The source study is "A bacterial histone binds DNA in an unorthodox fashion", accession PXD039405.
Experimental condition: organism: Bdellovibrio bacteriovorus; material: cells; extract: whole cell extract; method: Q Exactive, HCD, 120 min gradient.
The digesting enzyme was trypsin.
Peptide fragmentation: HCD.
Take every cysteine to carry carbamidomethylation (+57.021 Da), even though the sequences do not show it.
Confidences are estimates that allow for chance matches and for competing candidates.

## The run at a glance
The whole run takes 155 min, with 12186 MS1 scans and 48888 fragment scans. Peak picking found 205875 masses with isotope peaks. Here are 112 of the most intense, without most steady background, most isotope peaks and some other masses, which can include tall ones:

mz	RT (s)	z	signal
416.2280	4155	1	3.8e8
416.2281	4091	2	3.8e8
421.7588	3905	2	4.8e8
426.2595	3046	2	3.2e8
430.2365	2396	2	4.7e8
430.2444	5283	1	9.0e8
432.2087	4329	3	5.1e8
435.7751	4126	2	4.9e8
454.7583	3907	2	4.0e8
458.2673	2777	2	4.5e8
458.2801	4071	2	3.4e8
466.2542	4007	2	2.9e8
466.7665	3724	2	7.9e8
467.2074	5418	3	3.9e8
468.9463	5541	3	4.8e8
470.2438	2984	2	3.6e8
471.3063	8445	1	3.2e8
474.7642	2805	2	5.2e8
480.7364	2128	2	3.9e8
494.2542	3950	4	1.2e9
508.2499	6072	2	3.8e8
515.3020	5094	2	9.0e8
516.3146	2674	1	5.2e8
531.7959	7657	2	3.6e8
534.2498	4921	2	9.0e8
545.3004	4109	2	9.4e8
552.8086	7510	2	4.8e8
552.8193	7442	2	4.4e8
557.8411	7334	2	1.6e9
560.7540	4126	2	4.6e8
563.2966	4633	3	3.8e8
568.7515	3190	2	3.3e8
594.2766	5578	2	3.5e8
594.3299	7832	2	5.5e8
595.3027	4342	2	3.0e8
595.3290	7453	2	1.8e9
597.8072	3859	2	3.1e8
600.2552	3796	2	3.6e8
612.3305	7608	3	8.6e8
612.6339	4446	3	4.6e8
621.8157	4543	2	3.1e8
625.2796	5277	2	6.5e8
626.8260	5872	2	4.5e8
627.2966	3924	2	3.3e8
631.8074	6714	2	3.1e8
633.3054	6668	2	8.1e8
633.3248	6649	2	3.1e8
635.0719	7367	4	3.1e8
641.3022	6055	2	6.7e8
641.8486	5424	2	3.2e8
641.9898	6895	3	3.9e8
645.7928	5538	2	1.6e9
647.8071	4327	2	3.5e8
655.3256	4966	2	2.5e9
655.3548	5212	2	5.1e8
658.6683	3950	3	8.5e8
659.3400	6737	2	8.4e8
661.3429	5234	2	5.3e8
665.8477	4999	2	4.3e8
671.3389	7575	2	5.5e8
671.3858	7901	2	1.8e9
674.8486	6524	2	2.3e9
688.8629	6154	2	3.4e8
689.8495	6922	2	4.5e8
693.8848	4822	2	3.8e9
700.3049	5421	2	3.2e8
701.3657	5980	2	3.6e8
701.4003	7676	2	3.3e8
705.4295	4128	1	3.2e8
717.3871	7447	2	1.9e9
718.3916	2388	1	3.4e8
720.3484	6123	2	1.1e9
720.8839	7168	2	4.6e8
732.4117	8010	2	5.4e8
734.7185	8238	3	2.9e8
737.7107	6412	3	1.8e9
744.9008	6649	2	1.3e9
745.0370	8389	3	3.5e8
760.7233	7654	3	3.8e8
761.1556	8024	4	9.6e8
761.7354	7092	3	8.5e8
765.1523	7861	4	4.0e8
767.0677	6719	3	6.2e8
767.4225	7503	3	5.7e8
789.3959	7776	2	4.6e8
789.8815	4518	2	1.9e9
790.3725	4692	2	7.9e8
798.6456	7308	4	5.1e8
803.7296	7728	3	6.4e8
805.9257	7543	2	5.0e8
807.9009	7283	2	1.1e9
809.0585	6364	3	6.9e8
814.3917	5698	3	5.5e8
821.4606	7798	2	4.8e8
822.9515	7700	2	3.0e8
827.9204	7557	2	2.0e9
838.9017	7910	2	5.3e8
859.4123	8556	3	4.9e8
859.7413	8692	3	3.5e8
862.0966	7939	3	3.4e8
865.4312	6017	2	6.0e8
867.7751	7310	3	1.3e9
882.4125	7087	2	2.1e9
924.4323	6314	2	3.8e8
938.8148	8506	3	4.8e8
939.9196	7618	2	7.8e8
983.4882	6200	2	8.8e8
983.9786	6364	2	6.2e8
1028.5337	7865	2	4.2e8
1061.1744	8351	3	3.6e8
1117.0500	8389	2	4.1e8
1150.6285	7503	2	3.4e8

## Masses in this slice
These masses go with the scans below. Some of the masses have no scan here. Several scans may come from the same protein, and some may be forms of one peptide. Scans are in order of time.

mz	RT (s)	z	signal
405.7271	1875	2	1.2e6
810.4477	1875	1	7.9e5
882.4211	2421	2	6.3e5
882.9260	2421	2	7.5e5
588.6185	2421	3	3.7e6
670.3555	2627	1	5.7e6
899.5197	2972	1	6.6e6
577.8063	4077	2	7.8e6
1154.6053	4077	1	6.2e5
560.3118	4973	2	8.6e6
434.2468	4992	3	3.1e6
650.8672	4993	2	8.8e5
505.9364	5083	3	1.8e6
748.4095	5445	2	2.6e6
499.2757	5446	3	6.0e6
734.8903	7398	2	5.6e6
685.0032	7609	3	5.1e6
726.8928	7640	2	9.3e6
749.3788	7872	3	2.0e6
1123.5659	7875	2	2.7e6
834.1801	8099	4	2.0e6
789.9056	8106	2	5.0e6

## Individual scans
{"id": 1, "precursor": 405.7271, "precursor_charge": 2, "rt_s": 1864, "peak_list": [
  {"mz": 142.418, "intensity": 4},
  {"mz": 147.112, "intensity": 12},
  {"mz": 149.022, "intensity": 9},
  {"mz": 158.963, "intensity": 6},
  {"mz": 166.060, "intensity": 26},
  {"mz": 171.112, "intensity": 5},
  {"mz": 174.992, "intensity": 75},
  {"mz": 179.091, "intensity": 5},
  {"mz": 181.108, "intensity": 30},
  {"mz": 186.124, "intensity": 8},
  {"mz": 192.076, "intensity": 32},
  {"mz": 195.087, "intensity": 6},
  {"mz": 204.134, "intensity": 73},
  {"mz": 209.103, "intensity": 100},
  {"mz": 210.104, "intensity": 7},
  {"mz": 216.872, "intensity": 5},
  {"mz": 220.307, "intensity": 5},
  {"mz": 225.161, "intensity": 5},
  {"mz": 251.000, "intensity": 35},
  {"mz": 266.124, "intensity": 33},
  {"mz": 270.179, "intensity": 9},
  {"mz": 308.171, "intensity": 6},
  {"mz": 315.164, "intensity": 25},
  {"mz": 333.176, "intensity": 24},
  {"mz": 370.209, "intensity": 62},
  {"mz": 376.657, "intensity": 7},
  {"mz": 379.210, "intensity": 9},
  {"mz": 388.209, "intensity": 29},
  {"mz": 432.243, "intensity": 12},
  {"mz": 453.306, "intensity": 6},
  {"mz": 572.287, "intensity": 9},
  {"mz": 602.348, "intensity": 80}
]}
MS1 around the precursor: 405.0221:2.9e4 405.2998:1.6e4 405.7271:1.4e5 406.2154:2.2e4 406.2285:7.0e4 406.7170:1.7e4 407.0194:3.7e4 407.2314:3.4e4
Assigned peaks: 147.112 y1 | 204.134 y2 | 333.176 y3 | 432.243 y4 | 602.348 y6 | 370.209 y7++ | 209.103 b2 | 266.124 b3 | 379.210 b4 | 186.124 y2-H2O | 315.164 y3-H2O | 181.108 a2 | 171.112 internal GI | 195.087 internal HG | 270.179 internal GIV | 308.171 internal HGI | 210.104 b2 isotope
Match: AHGIVEGK
Reliability: 99%
Next best: nothing close
Protein: Cell shape-determining protein MreC (mreC, Q6MKE1)

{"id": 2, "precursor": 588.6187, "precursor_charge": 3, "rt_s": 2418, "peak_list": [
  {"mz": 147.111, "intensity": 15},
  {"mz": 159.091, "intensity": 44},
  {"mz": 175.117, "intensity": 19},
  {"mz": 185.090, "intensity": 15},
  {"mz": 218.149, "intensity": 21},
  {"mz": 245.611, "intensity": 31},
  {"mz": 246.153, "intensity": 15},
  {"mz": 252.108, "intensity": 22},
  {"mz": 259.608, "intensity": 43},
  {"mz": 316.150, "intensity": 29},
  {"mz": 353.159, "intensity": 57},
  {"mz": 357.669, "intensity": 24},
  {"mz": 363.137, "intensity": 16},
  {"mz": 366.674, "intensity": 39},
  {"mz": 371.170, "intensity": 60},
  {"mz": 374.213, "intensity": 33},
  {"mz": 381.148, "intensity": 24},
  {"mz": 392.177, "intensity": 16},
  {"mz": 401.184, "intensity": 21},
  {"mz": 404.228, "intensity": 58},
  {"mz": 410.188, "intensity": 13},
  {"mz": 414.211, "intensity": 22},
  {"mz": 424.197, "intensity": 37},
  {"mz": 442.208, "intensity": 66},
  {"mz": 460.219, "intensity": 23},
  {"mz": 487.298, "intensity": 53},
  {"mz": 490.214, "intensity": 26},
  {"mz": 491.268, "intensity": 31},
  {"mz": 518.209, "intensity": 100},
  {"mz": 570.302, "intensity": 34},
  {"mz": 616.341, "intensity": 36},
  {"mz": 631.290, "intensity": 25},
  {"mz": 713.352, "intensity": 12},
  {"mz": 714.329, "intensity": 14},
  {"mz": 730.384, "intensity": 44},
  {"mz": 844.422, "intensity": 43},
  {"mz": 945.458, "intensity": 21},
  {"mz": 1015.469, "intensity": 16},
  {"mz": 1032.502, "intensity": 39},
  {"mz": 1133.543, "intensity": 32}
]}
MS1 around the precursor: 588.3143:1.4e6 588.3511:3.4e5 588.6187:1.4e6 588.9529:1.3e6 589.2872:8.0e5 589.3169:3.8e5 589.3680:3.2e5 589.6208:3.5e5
Assigned peaks: 175.117 y1 | 246.153 y2 | 374.213 y3 | 487.298 y4 | 616.341 y5 | 730.384 y6 | 844.422 y7 | 945.458 y8 | 1032.502 y9 | 1133.543 y10 | 252.108 b2 | 381.148 b3 | 518.209 b4 | 259.608 b4++ | 631.290 b5 | 316.150 b5++ | 366.674 b6++ | 410.188 b7++ | 713.352 y6-NH3 | 1015.469 y9-NH3 | 363.137 b3-H2O | 714.329 b6-H2O | 357.669 b6-H2O++ | 401.184 b7-H2O++ | 353.159 a3 | 490.214 a4
Match: HNEHLTSTNNELQAR
Reliability: 99%
Next best: nothing close
Protein: Cell shape-determining protein MreC (mreC, Q6MKE1)

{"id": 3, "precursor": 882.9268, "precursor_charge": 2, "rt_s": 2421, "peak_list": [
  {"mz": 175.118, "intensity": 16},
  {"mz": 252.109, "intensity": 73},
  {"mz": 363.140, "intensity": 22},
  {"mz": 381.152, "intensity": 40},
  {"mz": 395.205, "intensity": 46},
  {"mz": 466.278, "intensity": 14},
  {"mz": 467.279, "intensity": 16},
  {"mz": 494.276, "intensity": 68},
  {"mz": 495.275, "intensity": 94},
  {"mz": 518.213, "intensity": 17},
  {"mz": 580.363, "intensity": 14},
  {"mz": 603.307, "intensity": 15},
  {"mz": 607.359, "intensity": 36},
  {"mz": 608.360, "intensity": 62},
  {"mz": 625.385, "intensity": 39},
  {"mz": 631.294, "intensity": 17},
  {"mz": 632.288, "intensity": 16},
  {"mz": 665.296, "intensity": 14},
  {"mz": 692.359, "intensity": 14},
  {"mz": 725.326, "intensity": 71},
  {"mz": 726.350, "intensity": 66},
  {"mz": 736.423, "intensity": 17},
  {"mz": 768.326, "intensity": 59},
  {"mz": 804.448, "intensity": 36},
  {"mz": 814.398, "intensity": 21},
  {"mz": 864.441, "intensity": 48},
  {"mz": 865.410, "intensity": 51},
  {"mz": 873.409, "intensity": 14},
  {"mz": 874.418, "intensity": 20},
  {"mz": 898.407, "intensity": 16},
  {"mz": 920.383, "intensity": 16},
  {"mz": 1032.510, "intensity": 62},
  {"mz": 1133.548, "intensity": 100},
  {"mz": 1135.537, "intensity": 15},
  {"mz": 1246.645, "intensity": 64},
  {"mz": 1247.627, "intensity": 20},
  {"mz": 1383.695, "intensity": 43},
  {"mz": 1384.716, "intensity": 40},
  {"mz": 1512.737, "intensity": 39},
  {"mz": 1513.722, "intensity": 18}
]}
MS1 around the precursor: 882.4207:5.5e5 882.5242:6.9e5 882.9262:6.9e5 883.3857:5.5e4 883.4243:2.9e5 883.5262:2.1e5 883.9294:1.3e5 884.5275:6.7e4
Assigned peaks: 175.118 y1 | 1032.510 y9 | 1133.548 y10 | 1246.645 y11 | 1383.695 y12 | 692.359 y12++ | 1512.737 y13 | 252.109 b2 | 381.152 b3 | 518.213 b4 | 631.294 b5 | 363.140 b3-H2O | 873.409 p-H2O++
Match: HNEHLTSTNNELQAR as its M+1 isotope
Reliability: 90%
Next best: nothing close
Protein: Cell shape-determining protein MreC (mreC, Q6MKE1)

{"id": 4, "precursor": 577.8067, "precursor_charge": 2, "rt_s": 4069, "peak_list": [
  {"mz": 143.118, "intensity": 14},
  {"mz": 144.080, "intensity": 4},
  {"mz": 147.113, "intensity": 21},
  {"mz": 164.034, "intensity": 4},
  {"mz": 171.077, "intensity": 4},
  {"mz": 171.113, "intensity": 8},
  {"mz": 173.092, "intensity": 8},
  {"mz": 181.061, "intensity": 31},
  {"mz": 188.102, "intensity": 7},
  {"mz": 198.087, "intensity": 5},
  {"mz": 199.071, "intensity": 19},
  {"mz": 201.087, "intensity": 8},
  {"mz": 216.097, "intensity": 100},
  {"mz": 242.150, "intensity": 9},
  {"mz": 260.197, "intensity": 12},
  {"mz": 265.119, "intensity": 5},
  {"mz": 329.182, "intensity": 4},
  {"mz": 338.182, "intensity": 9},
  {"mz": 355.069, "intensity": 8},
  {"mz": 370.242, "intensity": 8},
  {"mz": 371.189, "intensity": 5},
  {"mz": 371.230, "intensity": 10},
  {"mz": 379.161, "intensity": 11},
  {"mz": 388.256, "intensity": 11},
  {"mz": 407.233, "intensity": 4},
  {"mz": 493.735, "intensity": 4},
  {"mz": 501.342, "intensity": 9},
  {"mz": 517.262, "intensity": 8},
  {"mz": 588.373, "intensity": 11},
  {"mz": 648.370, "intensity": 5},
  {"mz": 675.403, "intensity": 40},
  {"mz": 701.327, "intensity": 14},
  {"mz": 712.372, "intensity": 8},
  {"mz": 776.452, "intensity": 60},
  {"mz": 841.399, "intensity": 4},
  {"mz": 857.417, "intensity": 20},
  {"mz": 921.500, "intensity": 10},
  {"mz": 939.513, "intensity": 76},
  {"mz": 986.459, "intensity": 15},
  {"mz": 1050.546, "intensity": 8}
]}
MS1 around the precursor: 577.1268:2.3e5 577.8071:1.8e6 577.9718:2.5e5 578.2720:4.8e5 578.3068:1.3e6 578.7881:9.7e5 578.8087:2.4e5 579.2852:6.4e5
Assigned peaks: 147.113 y1 | 260.197 y2 | 388.256 y3 | 501.342 y4 | 588.373 y5 | 675.403 y6 | 776.452 y7 | 939.513 y8 | 216.097 b2 | 379.161 b3 | 370.242 y3-H2O | 371.230 y3-NH3 | 921.500 y8-H2O | 1050.546 y9-NH3 | 198.087 b2-H2O | 199.071 b2-NH3 | 188.102 a2 | 242.150 internal LQ | 265.119 internal YT | 329.182 internal SLQ
Match: SQYTSSLQLK
Reliability: 99%
Next best: nothing close
Protein: Cell shape-determining protein MreC (mreC, Q6MKE1)

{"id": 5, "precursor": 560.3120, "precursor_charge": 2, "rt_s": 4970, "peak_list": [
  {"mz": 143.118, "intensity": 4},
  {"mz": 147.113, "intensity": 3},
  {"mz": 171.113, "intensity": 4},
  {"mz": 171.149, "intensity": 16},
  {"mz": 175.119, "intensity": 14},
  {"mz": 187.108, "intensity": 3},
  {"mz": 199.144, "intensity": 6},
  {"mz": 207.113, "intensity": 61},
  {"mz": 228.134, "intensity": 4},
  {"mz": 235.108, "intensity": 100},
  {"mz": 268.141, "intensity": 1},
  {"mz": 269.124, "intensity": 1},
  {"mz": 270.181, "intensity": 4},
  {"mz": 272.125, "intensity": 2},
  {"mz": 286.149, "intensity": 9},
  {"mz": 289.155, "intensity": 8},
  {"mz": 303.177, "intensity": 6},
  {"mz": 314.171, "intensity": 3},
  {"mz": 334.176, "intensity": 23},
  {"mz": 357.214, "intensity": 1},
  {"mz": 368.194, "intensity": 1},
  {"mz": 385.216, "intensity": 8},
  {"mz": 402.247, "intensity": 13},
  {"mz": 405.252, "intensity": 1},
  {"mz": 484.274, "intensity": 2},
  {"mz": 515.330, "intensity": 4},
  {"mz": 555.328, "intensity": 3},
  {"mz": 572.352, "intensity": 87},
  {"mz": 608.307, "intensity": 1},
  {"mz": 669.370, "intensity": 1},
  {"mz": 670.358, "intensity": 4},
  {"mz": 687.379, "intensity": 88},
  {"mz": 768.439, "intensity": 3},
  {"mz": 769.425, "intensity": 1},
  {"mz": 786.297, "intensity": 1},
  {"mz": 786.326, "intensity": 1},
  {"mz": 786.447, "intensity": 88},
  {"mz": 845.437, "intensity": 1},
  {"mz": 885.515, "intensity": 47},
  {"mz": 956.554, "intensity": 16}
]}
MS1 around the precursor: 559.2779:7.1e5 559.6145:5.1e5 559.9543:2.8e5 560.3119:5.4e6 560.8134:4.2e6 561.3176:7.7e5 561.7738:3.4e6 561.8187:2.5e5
Assigned peaks: 175.119 y1 | 303.177 y2 | 402.247 y3 | 515.330 y4 | 572.352 y5 | 687.379 y6 | 786.447 y7 | 885.515 y8 | 956.554 y9 | 235.108 b2 | 334.176 b3 | 286.149 y2-NH3 | 385.216 y3-NH3 | 555.328 y5-NH3 | 669.370 y6-H2O | 670.358 y6-NH3 | 768.439 y7-H2O | 769.425 y7-NH3 | 207.113 a2 | 143.118 internal AV-CO | 171.113 internal AV | 171.149 internal VV-CO | 199.144 internal VV | 228.134 internal VQ | 270.181 internal AVV | 272.125 internal VDG | 314.171 internal VVD
Match: YAVVDGIVQR
Reliability: 99%
Next best: nothing close
Protein: Cell shape-determining protein MreC (mreC, Q6MKE1)

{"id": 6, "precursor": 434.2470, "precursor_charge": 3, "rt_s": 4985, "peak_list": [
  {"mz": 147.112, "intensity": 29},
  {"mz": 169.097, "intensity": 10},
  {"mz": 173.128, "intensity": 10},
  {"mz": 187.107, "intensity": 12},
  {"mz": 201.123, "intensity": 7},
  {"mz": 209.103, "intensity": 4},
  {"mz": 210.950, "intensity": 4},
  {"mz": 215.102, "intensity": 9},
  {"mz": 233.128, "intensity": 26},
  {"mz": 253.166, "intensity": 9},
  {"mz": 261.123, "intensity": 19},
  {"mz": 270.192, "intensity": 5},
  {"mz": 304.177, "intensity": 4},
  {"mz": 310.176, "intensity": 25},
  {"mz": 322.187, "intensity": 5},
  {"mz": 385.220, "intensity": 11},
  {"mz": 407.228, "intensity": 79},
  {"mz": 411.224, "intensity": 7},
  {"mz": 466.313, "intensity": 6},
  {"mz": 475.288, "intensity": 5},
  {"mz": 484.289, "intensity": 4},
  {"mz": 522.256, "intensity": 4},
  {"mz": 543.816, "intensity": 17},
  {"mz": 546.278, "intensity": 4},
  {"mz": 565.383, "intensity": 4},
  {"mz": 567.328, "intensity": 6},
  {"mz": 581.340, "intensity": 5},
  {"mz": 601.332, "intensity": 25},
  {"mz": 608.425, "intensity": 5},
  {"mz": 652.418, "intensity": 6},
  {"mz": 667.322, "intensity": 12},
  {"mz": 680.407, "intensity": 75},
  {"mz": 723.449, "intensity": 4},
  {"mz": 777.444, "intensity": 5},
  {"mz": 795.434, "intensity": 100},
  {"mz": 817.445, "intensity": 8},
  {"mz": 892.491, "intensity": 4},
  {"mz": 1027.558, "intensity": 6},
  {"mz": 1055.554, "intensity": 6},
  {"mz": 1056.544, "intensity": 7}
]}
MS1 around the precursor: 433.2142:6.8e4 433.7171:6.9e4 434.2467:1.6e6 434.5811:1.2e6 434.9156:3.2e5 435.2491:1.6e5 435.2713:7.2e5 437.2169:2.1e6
Assigned peaks: 147.112 y1 | 310.176 y2 | 407.228 y3 | 522.256 y4 | 817.445 y7 | 543.816 y9++ | 601.332 y10++ | 215.102 b2 | 484.289 b4 | 581.340 b5 | 680.407 b6 | 187.107 a2 | 652.418 a6 | 233.128 internal PY-CO | 261.123 internal PY | 270.192 internal LR | 385.220 internal DLR | 411.224 internal PVVD | 466.313 internal LRPV
Match: VDLRPVVDPYK
Reliability: 99%
Next best: nothing close
Protein: Cell shape-determining protein MreC (mreC, Q6MKE1)

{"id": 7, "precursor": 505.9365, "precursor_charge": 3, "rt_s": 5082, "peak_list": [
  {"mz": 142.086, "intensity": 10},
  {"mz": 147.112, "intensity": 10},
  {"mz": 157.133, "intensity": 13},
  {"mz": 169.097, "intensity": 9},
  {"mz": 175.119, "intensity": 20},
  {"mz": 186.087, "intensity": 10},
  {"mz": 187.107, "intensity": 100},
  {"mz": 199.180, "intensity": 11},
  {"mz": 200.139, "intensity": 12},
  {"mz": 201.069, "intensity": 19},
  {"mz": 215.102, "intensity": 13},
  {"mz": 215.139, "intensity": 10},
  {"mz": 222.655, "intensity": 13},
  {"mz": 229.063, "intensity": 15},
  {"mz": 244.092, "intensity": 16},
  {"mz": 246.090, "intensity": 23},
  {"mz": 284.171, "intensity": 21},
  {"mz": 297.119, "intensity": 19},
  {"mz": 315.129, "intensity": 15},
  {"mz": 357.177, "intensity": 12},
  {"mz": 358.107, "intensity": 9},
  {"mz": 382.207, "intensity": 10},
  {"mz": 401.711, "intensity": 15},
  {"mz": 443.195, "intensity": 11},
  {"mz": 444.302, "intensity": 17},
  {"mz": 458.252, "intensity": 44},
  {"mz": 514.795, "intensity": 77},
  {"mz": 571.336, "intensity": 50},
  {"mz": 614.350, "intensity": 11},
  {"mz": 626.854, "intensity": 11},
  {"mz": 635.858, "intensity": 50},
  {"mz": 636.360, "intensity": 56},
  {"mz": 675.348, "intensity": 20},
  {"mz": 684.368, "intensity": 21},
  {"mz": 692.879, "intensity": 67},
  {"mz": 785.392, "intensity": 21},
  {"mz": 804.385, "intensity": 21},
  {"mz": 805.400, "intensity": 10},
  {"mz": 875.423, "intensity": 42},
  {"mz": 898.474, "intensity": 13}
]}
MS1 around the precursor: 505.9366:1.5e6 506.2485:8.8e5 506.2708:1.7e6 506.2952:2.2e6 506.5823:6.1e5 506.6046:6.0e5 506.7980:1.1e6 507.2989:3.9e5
Assigned peaks: 175.119 y1 | 444.302 y3 | 222.655 y3++ | 401.711 y6++ | 458.252 y7++ | 514.795 y8++ | 571.336 y9++ | 635.858 y10++ | 692.879 y11++ | 246.090 b2 | 785.392 y6-NH3 | 898.474 y7-NH3 | 626.854 y10-H2O++ | 684.368 y11-NH3++ | 229.063 b2-NH3 | 358.107 b3-NH3 | 244.092 internal NE | 357.177 internal NEL | 636.360 y10++ isotope
Match: MNELLIENDRLR
Reliability: 95%
Next best: nothing close
Protein: Cell shape-determining protein MreC (mreC, Q6MKE1)

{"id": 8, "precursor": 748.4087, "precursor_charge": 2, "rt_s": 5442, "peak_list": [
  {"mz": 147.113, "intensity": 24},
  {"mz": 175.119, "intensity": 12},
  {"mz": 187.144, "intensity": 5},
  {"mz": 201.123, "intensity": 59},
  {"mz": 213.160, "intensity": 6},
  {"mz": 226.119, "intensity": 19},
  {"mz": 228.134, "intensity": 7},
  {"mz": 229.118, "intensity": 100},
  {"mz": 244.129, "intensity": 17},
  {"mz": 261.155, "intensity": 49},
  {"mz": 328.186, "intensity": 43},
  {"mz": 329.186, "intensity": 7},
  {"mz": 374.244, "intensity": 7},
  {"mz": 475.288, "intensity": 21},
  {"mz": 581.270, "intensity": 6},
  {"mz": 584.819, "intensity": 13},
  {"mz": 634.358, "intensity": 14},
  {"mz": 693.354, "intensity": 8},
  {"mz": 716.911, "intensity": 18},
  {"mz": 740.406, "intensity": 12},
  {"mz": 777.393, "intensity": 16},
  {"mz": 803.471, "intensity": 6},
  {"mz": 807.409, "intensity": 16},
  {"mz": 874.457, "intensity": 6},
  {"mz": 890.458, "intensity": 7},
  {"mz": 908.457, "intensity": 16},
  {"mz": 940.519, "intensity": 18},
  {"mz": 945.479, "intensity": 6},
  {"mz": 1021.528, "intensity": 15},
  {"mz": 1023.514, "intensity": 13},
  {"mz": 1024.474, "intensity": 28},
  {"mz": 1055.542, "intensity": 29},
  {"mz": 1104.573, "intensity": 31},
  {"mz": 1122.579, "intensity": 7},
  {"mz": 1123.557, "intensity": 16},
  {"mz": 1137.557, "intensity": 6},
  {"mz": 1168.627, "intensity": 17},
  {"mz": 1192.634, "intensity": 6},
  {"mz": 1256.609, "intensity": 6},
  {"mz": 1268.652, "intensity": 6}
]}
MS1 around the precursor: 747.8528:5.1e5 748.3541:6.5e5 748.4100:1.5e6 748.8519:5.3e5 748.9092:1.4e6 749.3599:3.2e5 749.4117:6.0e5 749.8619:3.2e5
Assigned peaks: 147.113 y1 | 261.155 y2 | 374.244 y3 | 475.288 y4 | 803.471 y7 | 940.519 y8 | 1055.542 y9 | 1168.627 y10 | 584.819 y10++ | 634.358 y11++ | 229.118 b2 | 328.186 b3 | 693.354 b6 | 807.409 b7 | 908.457 b8 | 1021.528 b9 | 1122.579 b10 | 244.129 y2-NH3 | 1104.573 b10-H2O | 201.123 a2 | 213.160 internal LV | 228.134 internal IN
Match: DLVIDHNTITINK
Reliability: 99%
Next best: nothing close
Protein: Cell shape-determining protein MreC (mreC, Q6MKE1)

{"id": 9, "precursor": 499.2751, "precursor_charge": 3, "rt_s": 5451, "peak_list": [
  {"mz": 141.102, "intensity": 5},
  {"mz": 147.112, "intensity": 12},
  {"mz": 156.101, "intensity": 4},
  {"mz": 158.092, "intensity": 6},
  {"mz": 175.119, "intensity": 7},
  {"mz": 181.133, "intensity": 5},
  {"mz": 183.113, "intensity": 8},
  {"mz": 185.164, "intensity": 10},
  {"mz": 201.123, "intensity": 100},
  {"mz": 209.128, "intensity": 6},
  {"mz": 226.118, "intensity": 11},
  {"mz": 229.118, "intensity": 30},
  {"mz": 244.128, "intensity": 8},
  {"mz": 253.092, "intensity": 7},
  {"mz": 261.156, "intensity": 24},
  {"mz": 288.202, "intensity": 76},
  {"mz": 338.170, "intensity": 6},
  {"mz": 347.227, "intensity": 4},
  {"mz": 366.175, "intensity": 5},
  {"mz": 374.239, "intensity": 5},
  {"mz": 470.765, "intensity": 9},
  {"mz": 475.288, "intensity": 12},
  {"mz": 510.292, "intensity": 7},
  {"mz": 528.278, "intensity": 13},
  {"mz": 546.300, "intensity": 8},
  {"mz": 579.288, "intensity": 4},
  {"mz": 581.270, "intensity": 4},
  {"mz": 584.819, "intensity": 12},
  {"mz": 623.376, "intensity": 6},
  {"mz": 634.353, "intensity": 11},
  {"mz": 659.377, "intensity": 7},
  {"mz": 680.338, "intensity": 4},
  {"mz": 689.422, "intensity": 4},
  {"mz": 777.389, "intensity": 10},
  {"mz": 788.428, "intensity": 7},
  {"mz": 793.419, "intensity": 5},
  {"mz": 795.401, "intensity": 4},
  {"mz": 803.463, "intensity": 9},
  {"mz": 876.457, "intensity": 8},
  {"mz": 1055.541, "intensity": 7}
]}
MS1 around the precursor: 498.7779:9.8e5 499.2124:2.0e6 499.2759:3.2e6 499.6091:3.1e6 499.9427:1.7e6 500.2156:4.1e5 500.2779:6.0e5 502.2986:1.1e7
Same neutral mass as scan 8, at another charge and at about the same time. The peaks in common include that scan's y1, y2, y3, y4, y7, y9, y10++ and y11++.
Assigned peaks: 147.112 y1 | 261.156 y2 | 374.239 y3 | 475.288 y4 | 689.422 y6 | 803.463 y7 | 470.765 y8++ | 1055.541 y9 | 528.278 y9++ | 584.819 y10++ | 634.353 y11++ | 229.118 b2 | 244.128 y2-NH3 | 201.123 a2 | 253.092 internal DH | 366.175 internal IDH
Match: DLVIDHNTITINK
Reliability: 99%
Next best: nothing close
Protein: Cell shape-determining protein MreC (mreC, Q6MKE1)

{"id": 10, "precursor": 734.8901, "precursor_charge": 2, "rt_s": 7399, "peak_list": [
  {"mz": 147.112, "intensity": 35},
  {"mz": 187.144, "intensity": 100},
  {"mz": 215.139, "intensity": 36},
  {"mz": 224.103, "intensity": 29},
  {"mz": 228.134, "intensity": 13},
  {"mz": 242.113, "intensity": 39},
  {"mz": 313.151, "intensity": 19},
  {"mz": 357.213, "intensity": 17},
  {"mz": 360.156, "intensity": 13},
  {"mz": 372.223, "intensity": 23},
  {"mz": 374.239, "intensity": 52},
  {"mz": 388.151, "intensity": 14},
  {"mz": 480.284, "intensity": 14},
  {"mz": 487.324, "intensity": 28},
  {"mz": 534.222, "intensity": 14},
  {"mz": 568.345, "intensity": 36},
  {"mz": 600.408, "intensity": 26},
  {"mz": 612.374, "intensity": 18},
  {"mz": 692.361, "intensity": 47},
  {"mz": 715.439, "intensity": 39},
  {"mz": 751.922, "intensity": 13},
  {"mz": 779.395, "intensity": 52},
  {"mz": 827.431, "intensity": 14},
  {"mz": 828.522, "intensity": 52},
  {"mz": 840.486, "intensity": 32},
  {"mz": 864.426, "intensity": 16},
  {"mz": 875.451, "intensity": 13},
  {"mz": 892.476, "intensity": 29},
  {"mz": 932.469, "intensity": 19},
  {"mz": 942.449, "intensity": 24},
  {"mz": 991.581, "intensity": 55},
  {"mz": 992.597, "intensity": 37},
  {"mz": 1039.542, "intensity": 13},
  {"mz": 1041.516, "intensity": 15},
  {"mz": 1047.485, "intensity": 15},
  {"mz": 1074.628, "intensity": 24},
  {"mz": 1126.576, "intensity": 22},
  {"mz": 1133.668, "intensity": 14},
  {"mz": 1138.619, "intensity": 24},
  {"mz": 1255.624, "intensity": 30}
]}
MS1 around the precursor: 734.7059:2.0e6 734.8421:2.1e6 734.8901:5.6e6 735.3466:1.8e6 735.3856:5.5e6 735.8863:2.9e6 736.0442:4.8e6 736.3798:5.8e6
Assigned peaks: 147.112 y1 | 374.239 y3 | 487.324 y4 | 600.408 y5 | 715.439 y6 | 828.522 y7 | 991.581 y8 | 1138.619 y9 | 357.213 y3-NH3 | 242.113 b3-H2O | 313.151 b4-H2O
Match: GTTAM[Oxidation]YLDLINIK
Reliability: 99%
Next best: nothing close
Protein: Cell shape-determining protein MreC (mreC, Q6MKE1)
Looks chimeric with: TIESFLSPDAYVK, charge 2, m/z 735.38; its peaks: 215.139 b2 | 480.284 y4 | 692.361 y6 | 779.395 y7 | 875.451 b8 | 892.476 y8 | 1039.542 y9 | 1126.576 y10 | 1255.624 y11

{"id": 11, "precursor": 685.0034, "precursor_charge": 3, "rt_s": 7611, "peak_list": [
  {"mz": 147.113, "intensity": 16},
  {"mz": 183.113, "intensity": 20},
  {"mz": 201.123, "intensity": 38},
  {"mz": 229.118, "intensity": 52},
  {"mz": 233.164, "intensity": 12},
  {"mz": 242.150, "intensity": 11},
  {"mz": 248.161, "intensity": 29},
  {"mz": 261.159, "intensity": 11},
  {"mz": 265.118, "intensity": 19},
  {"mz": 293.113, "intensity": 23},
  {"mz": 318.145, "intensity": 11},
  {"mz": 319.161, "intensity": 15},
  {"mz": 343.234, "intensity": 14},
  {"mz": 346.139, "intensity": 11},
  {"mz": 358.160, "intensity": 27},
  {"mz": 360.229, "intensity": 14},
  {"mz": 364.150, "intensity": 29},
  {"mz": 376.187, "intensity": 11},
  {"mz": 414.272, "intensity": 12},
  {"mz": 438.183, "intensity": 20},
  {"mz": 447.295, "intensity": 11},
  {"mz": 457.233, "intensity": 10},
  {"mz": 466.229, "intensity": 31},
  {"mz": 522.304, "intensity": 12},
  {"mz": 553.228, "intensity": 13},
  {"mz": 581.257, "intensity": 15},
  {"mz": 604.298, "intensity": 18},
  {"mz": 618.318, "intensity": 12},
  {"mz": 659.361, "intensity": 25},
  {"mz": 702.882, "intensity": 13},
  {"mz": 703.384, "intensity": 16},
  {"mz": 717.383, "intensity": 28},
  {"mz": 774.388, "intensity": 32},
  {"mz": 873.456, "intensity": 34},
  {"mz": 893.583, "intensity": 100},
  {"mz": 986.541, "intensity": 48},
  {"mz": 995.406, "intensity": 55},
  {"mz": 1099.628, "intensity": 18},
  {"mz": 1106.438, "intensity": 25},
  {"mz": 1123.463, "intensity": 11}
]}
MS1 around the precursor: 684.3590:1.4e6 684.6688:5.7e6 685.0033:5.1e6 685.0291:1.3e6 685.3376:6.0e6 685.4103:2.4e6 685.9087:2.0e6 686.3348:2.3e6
Assigned peaks: 147.113 y1 | 319.161 y3 | 466.229 y4 | 581.257 y5 | 995.406 y9 | 1123.463 y10 | 229.118 b2 | 358.160 b3 | 457.233 b4 | 604.298 b5 | 717.383 b6 | 1106.438 y10-NH3 | 553.228 y10-H2O++ | 201.123 a2 | 360.229 internal VFI | 376.187 internal EVF
Match: VEEVFIVLQGNNEDFGDK as its M+1 isotope
Reliability: 99%
Next best: nothing close
Protein: Cell shape-determining protein MreC (mreC, Q6MKE1)

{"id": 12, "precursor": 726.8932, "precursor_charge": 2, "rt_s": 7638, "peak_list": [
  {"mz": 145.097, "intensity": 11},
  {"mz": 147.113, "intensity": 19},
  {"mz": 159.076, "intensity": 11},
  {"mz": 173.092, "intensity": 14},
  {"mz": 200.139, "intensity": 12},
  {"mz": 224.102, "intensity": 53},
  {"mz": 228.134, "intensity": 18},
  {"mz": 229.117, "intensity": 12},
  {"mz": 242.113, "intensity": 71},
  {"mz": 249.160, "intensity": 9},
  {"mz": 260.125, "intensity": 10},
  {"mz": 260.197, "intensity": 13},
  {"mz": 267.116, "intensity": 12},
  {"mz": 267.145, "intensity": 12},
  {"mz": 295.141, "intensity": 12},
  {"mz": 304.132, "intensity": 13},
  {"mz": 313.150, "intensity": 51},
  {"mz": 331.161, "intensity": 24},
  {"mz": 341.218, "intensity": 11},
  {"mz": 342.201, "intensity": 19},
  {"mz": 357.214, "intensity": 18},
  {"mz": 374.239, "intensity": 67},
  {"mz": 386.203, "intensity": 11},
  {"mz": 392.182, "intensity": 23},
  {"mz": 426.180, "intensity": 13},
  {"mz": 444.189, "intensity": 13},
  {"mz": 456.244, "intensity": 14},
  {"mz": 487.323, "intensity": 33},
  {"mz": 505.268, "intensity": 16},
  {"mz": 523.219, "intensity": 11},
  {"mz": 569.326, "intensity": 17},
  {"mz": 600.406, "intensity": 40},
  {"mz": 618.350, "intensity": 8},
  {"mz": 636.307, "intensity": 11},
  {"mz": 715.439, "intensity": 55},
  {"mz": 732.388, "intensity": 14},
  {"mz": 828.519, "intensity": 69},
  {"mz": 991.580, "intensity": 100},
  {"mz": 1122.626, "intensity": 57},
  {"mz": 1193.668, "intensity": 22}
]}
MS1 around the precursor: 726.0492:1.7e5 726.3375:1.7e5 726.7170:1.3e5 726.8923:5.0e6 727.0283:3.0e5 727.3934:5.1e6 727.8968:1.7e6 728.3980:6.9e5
Compared with scan 10, the neutral mass is about 15.99 Da lighter. The peaks in common include scan 10's y1, y3, y4, y5, y6, y7 and y8. Shifted by that mass: that scan's y9 to 1122.626.
Assigned peaks: 147.113 y1 | 260.197 y2 | 374.239 y3 | 487.323 y4 | 600.406 y5 | 715.439 y6 | 828.519 y7 | 991.580 y8 | 1122.626 y9 | 1193.668 y10 | 159.076 b2 | 260.125 b3 | 331.161 b4 | 357.214 y3-NH3 | 242.113 b3-H2O | 313.150 b4-H2O | 444.189 b5-H2O | 145.097 internal TA-CO | 173.092 internal TA | 200.139 internal IN-CO | 228.134 internal IN | 229.117 internal LD | 304.132 internal TAM | 341.218 internal LIN | 342.201 internal LDL | 392.182 internal YLD | 456.244 internal DLIN | 505.268 internal YLDL | 523.219 internal MYLD
Match: GTTAMYLDLINIK
Reliability: 99%
Next best: nothing close
Protein: Cell shape-determining protein MreC (mreC, Q6MKE1)

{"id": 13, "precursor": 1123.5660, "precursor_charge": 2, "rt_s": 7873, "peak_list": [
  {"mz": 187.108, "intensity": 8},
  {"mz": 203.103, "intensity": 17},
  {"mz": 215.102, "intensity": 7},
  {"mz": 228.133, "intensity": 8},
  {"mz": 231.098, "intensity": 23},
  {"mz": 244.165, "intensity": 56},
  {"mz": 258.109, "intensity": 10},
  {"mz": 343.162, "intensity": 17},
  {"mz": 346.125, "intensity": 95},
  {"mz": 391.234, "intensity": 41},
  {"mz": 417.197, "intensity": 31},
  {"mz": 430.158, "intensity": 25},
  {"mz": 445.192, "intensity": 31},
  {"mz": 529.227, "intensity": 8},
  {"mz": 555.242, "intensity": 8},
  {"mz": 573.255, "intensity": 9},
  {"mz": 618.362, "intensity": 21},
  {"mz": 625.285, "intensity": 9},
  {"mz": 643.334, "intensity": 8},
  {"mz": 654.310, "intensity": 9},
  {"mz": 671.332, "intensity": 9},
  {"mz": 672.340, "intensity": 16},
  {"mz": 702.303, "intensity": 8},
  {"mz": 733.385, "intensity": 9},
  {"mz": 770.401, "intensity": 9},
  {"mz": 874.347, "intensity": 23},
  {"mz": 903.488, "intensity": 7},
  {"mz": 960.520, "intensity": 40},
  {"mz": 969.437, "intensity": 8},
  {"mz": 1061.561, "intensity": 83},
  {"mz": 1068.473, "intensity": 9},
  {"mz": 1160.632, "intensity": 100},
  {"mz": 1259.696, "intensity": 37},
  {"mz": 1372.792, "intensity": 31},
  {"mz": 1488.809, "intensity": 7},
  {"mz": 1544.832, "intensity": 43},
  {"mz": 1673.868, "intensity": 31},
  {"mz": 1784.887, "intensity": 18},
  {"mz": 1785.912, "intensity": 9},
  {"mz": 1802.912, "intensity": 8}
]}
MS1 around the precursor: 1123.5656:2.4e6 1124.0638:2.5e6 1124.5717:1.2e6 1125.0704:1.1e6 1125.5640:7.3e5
Assigned peaks: 244.165 y2 | 391.234 y3 | 618.362 y5 | 733.385 y6 | 903.488 y8 | 960.520 y9 | 1061.561 y10 | 1160.632 y11 | 1259.696 y12 | 1372.792 y13 | 1544.832 y15 | 1673.868 y16 | 231.098 b2 | 346.125 b3 | 445.192 b4 | 573.255 b5 | 702.303 b6 | 874.347 b8 | 1784.887 y17-NH3 | 555.242 b5-H2O | 1068.473 b10-H2O | 203.103 a2 | 417.197 a4 | 187.108 internal DV-CO | 215.102 internal DV | 228.133 internal VQ | 258.109 internal QE | 343.162 internal DVQ | 430.158 internal QEGD
Match: TEDVQEGDLVVTGGLDNIFPK
Reliability: 99%
Next best: nothing close
Protein: Cell shape-determining protein MreC (mreC, Q6MKE1)

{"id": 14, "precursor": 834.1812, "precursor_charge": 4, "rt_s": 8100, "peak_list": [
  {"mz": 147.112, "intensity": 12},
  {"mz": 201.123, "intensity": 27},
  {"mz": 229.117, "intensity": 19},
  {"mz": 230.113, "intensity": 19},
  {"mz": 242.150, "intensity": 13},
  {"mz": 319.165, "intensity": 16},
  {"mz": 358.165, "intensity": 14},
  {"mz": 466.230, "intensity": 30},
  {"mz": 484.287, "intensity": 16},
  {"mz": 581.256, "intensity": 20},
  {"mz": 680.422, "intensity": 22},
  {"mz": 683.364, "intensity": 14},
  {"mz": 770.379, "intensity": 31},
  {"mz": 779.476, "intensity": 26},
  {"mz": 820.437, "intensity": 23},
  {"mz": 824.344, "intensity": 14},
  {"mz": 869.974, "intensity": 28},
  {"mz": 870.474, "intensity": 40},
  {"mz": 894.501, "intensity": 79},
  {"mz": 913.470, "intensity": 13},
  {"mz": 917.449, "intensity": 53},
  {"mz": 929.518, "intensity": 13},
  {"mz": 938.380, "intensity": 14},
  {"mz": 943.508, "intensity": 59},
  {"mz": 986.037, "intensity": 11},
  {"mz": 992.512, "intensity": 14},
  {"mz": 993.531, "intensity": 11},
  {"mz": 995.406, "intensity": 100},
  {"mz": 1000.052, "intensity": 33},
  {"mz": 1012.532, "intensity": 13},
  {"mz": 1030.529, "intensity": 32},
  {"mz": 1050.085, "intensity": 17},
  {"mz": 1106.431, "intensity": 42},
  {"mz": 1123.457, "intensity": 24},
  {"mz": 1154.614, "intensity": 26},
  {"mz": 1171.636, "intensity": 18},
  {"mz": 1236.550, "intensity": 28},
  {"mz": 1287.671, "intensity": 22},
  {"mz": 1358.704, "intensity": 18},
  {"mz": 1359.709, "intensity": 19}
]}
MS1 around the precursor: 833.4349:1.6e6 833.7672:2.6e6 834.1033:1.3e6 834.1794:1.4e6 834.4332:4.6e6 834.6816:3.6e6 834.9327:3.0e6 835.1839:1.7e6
Assigned peaks: 147.112 y1 | 319.165 y3 | 466.230 y4 | 581.256 y5 | 824.344 y7 | 938.380 y8 | 995.406 y9 | 1123.457 y10 | 1236.550 y11 | 484.287 b4 | 779.476 b7 | 894.501 b8 | 1154.614 b10 | 820.437 b14++ | 869.974 b15++ | 943.508 b16++ | 1000.052 b17++ | 1106.431 y10-NH3 | 242.150 internal LQ | 870.474 b15++ isotope
Match: VDLRPVVDPYKVEEVFIVLQGNNEDFGDK
Reliability: 99%
Next best: nothing close
Protein: Cell shape-determining protein MreC (mreC, Q6MKE1)
Looks chimeric with: EVTQQDVLNIAGSLLFSGENVHK, charge 3, m/z 833.43; its peaks: 229.117 b2 | 770.379 y7 | 917.449 y8 | 1030.529 y9 | 1287.671 y12 | 1358.704 y13

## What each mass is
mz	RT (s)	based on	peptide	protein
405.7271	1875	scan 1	AHGIVEGK	mreC
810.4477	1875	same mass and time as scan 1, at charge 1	AHGIVEGK	mreC
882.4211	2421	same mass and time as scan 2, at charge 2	HNEHLTSTNNELQAR	mreC
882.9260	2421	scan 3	HNEHLTSTNNELQAR as its M+1 isotope	mreC
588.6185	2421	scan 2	HNEHLTSTNNELQAR	mreC
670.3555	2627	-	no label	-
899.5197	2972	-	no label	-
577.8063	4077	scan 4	SQYTSSLQLK	mreC
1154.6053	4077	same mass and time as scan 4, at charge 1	SQYTSSLQLK	mreC
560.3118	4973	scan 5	YAVVDGIVQR	mreC
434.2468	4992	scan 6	VDLRPVVDPYK	mreC
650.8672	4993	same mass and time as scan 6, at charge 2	VDLRPVVDPYK	mreC
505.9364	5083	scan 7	MNELLIENDRLR	mreC
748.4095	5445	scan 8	DLVIDHNTITINK	mreC
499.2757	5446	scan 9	DLVIDHNTITINK	mreC
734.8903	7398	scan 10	GTTAM[Oxidation]YLDLINIK	mreC
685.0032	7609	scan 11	VEEVFIVLQGNNEDFGDK as its M+1 isotope	mreC
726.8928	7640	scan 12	GTTAMYLDLINIK	mreC
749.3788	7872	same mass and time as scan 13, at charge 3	TEDVQEGDLVVTGGLDNIFPK	mreC
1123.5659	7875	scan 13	TEDVQEGDLVVTGGLDNIFPK	mreC
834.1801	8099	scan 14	VDLRPVVDPYKVEEVFIVLQGNNEDFGDK	mreC
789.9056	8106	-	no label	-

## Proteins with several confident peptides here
- Scans 1, 2, 3, 4, 5, 6, 7, 8, 9, 10, 11, 12, 13 and 14: 11 peptides of Cell shape-determining protein MreC (mreC, Q6MKE1). These scans cover residues 99-111, 113-127, 131-142, 164-176, 215-224, 227-244, 249-269 and 290-318 of its 381 residues.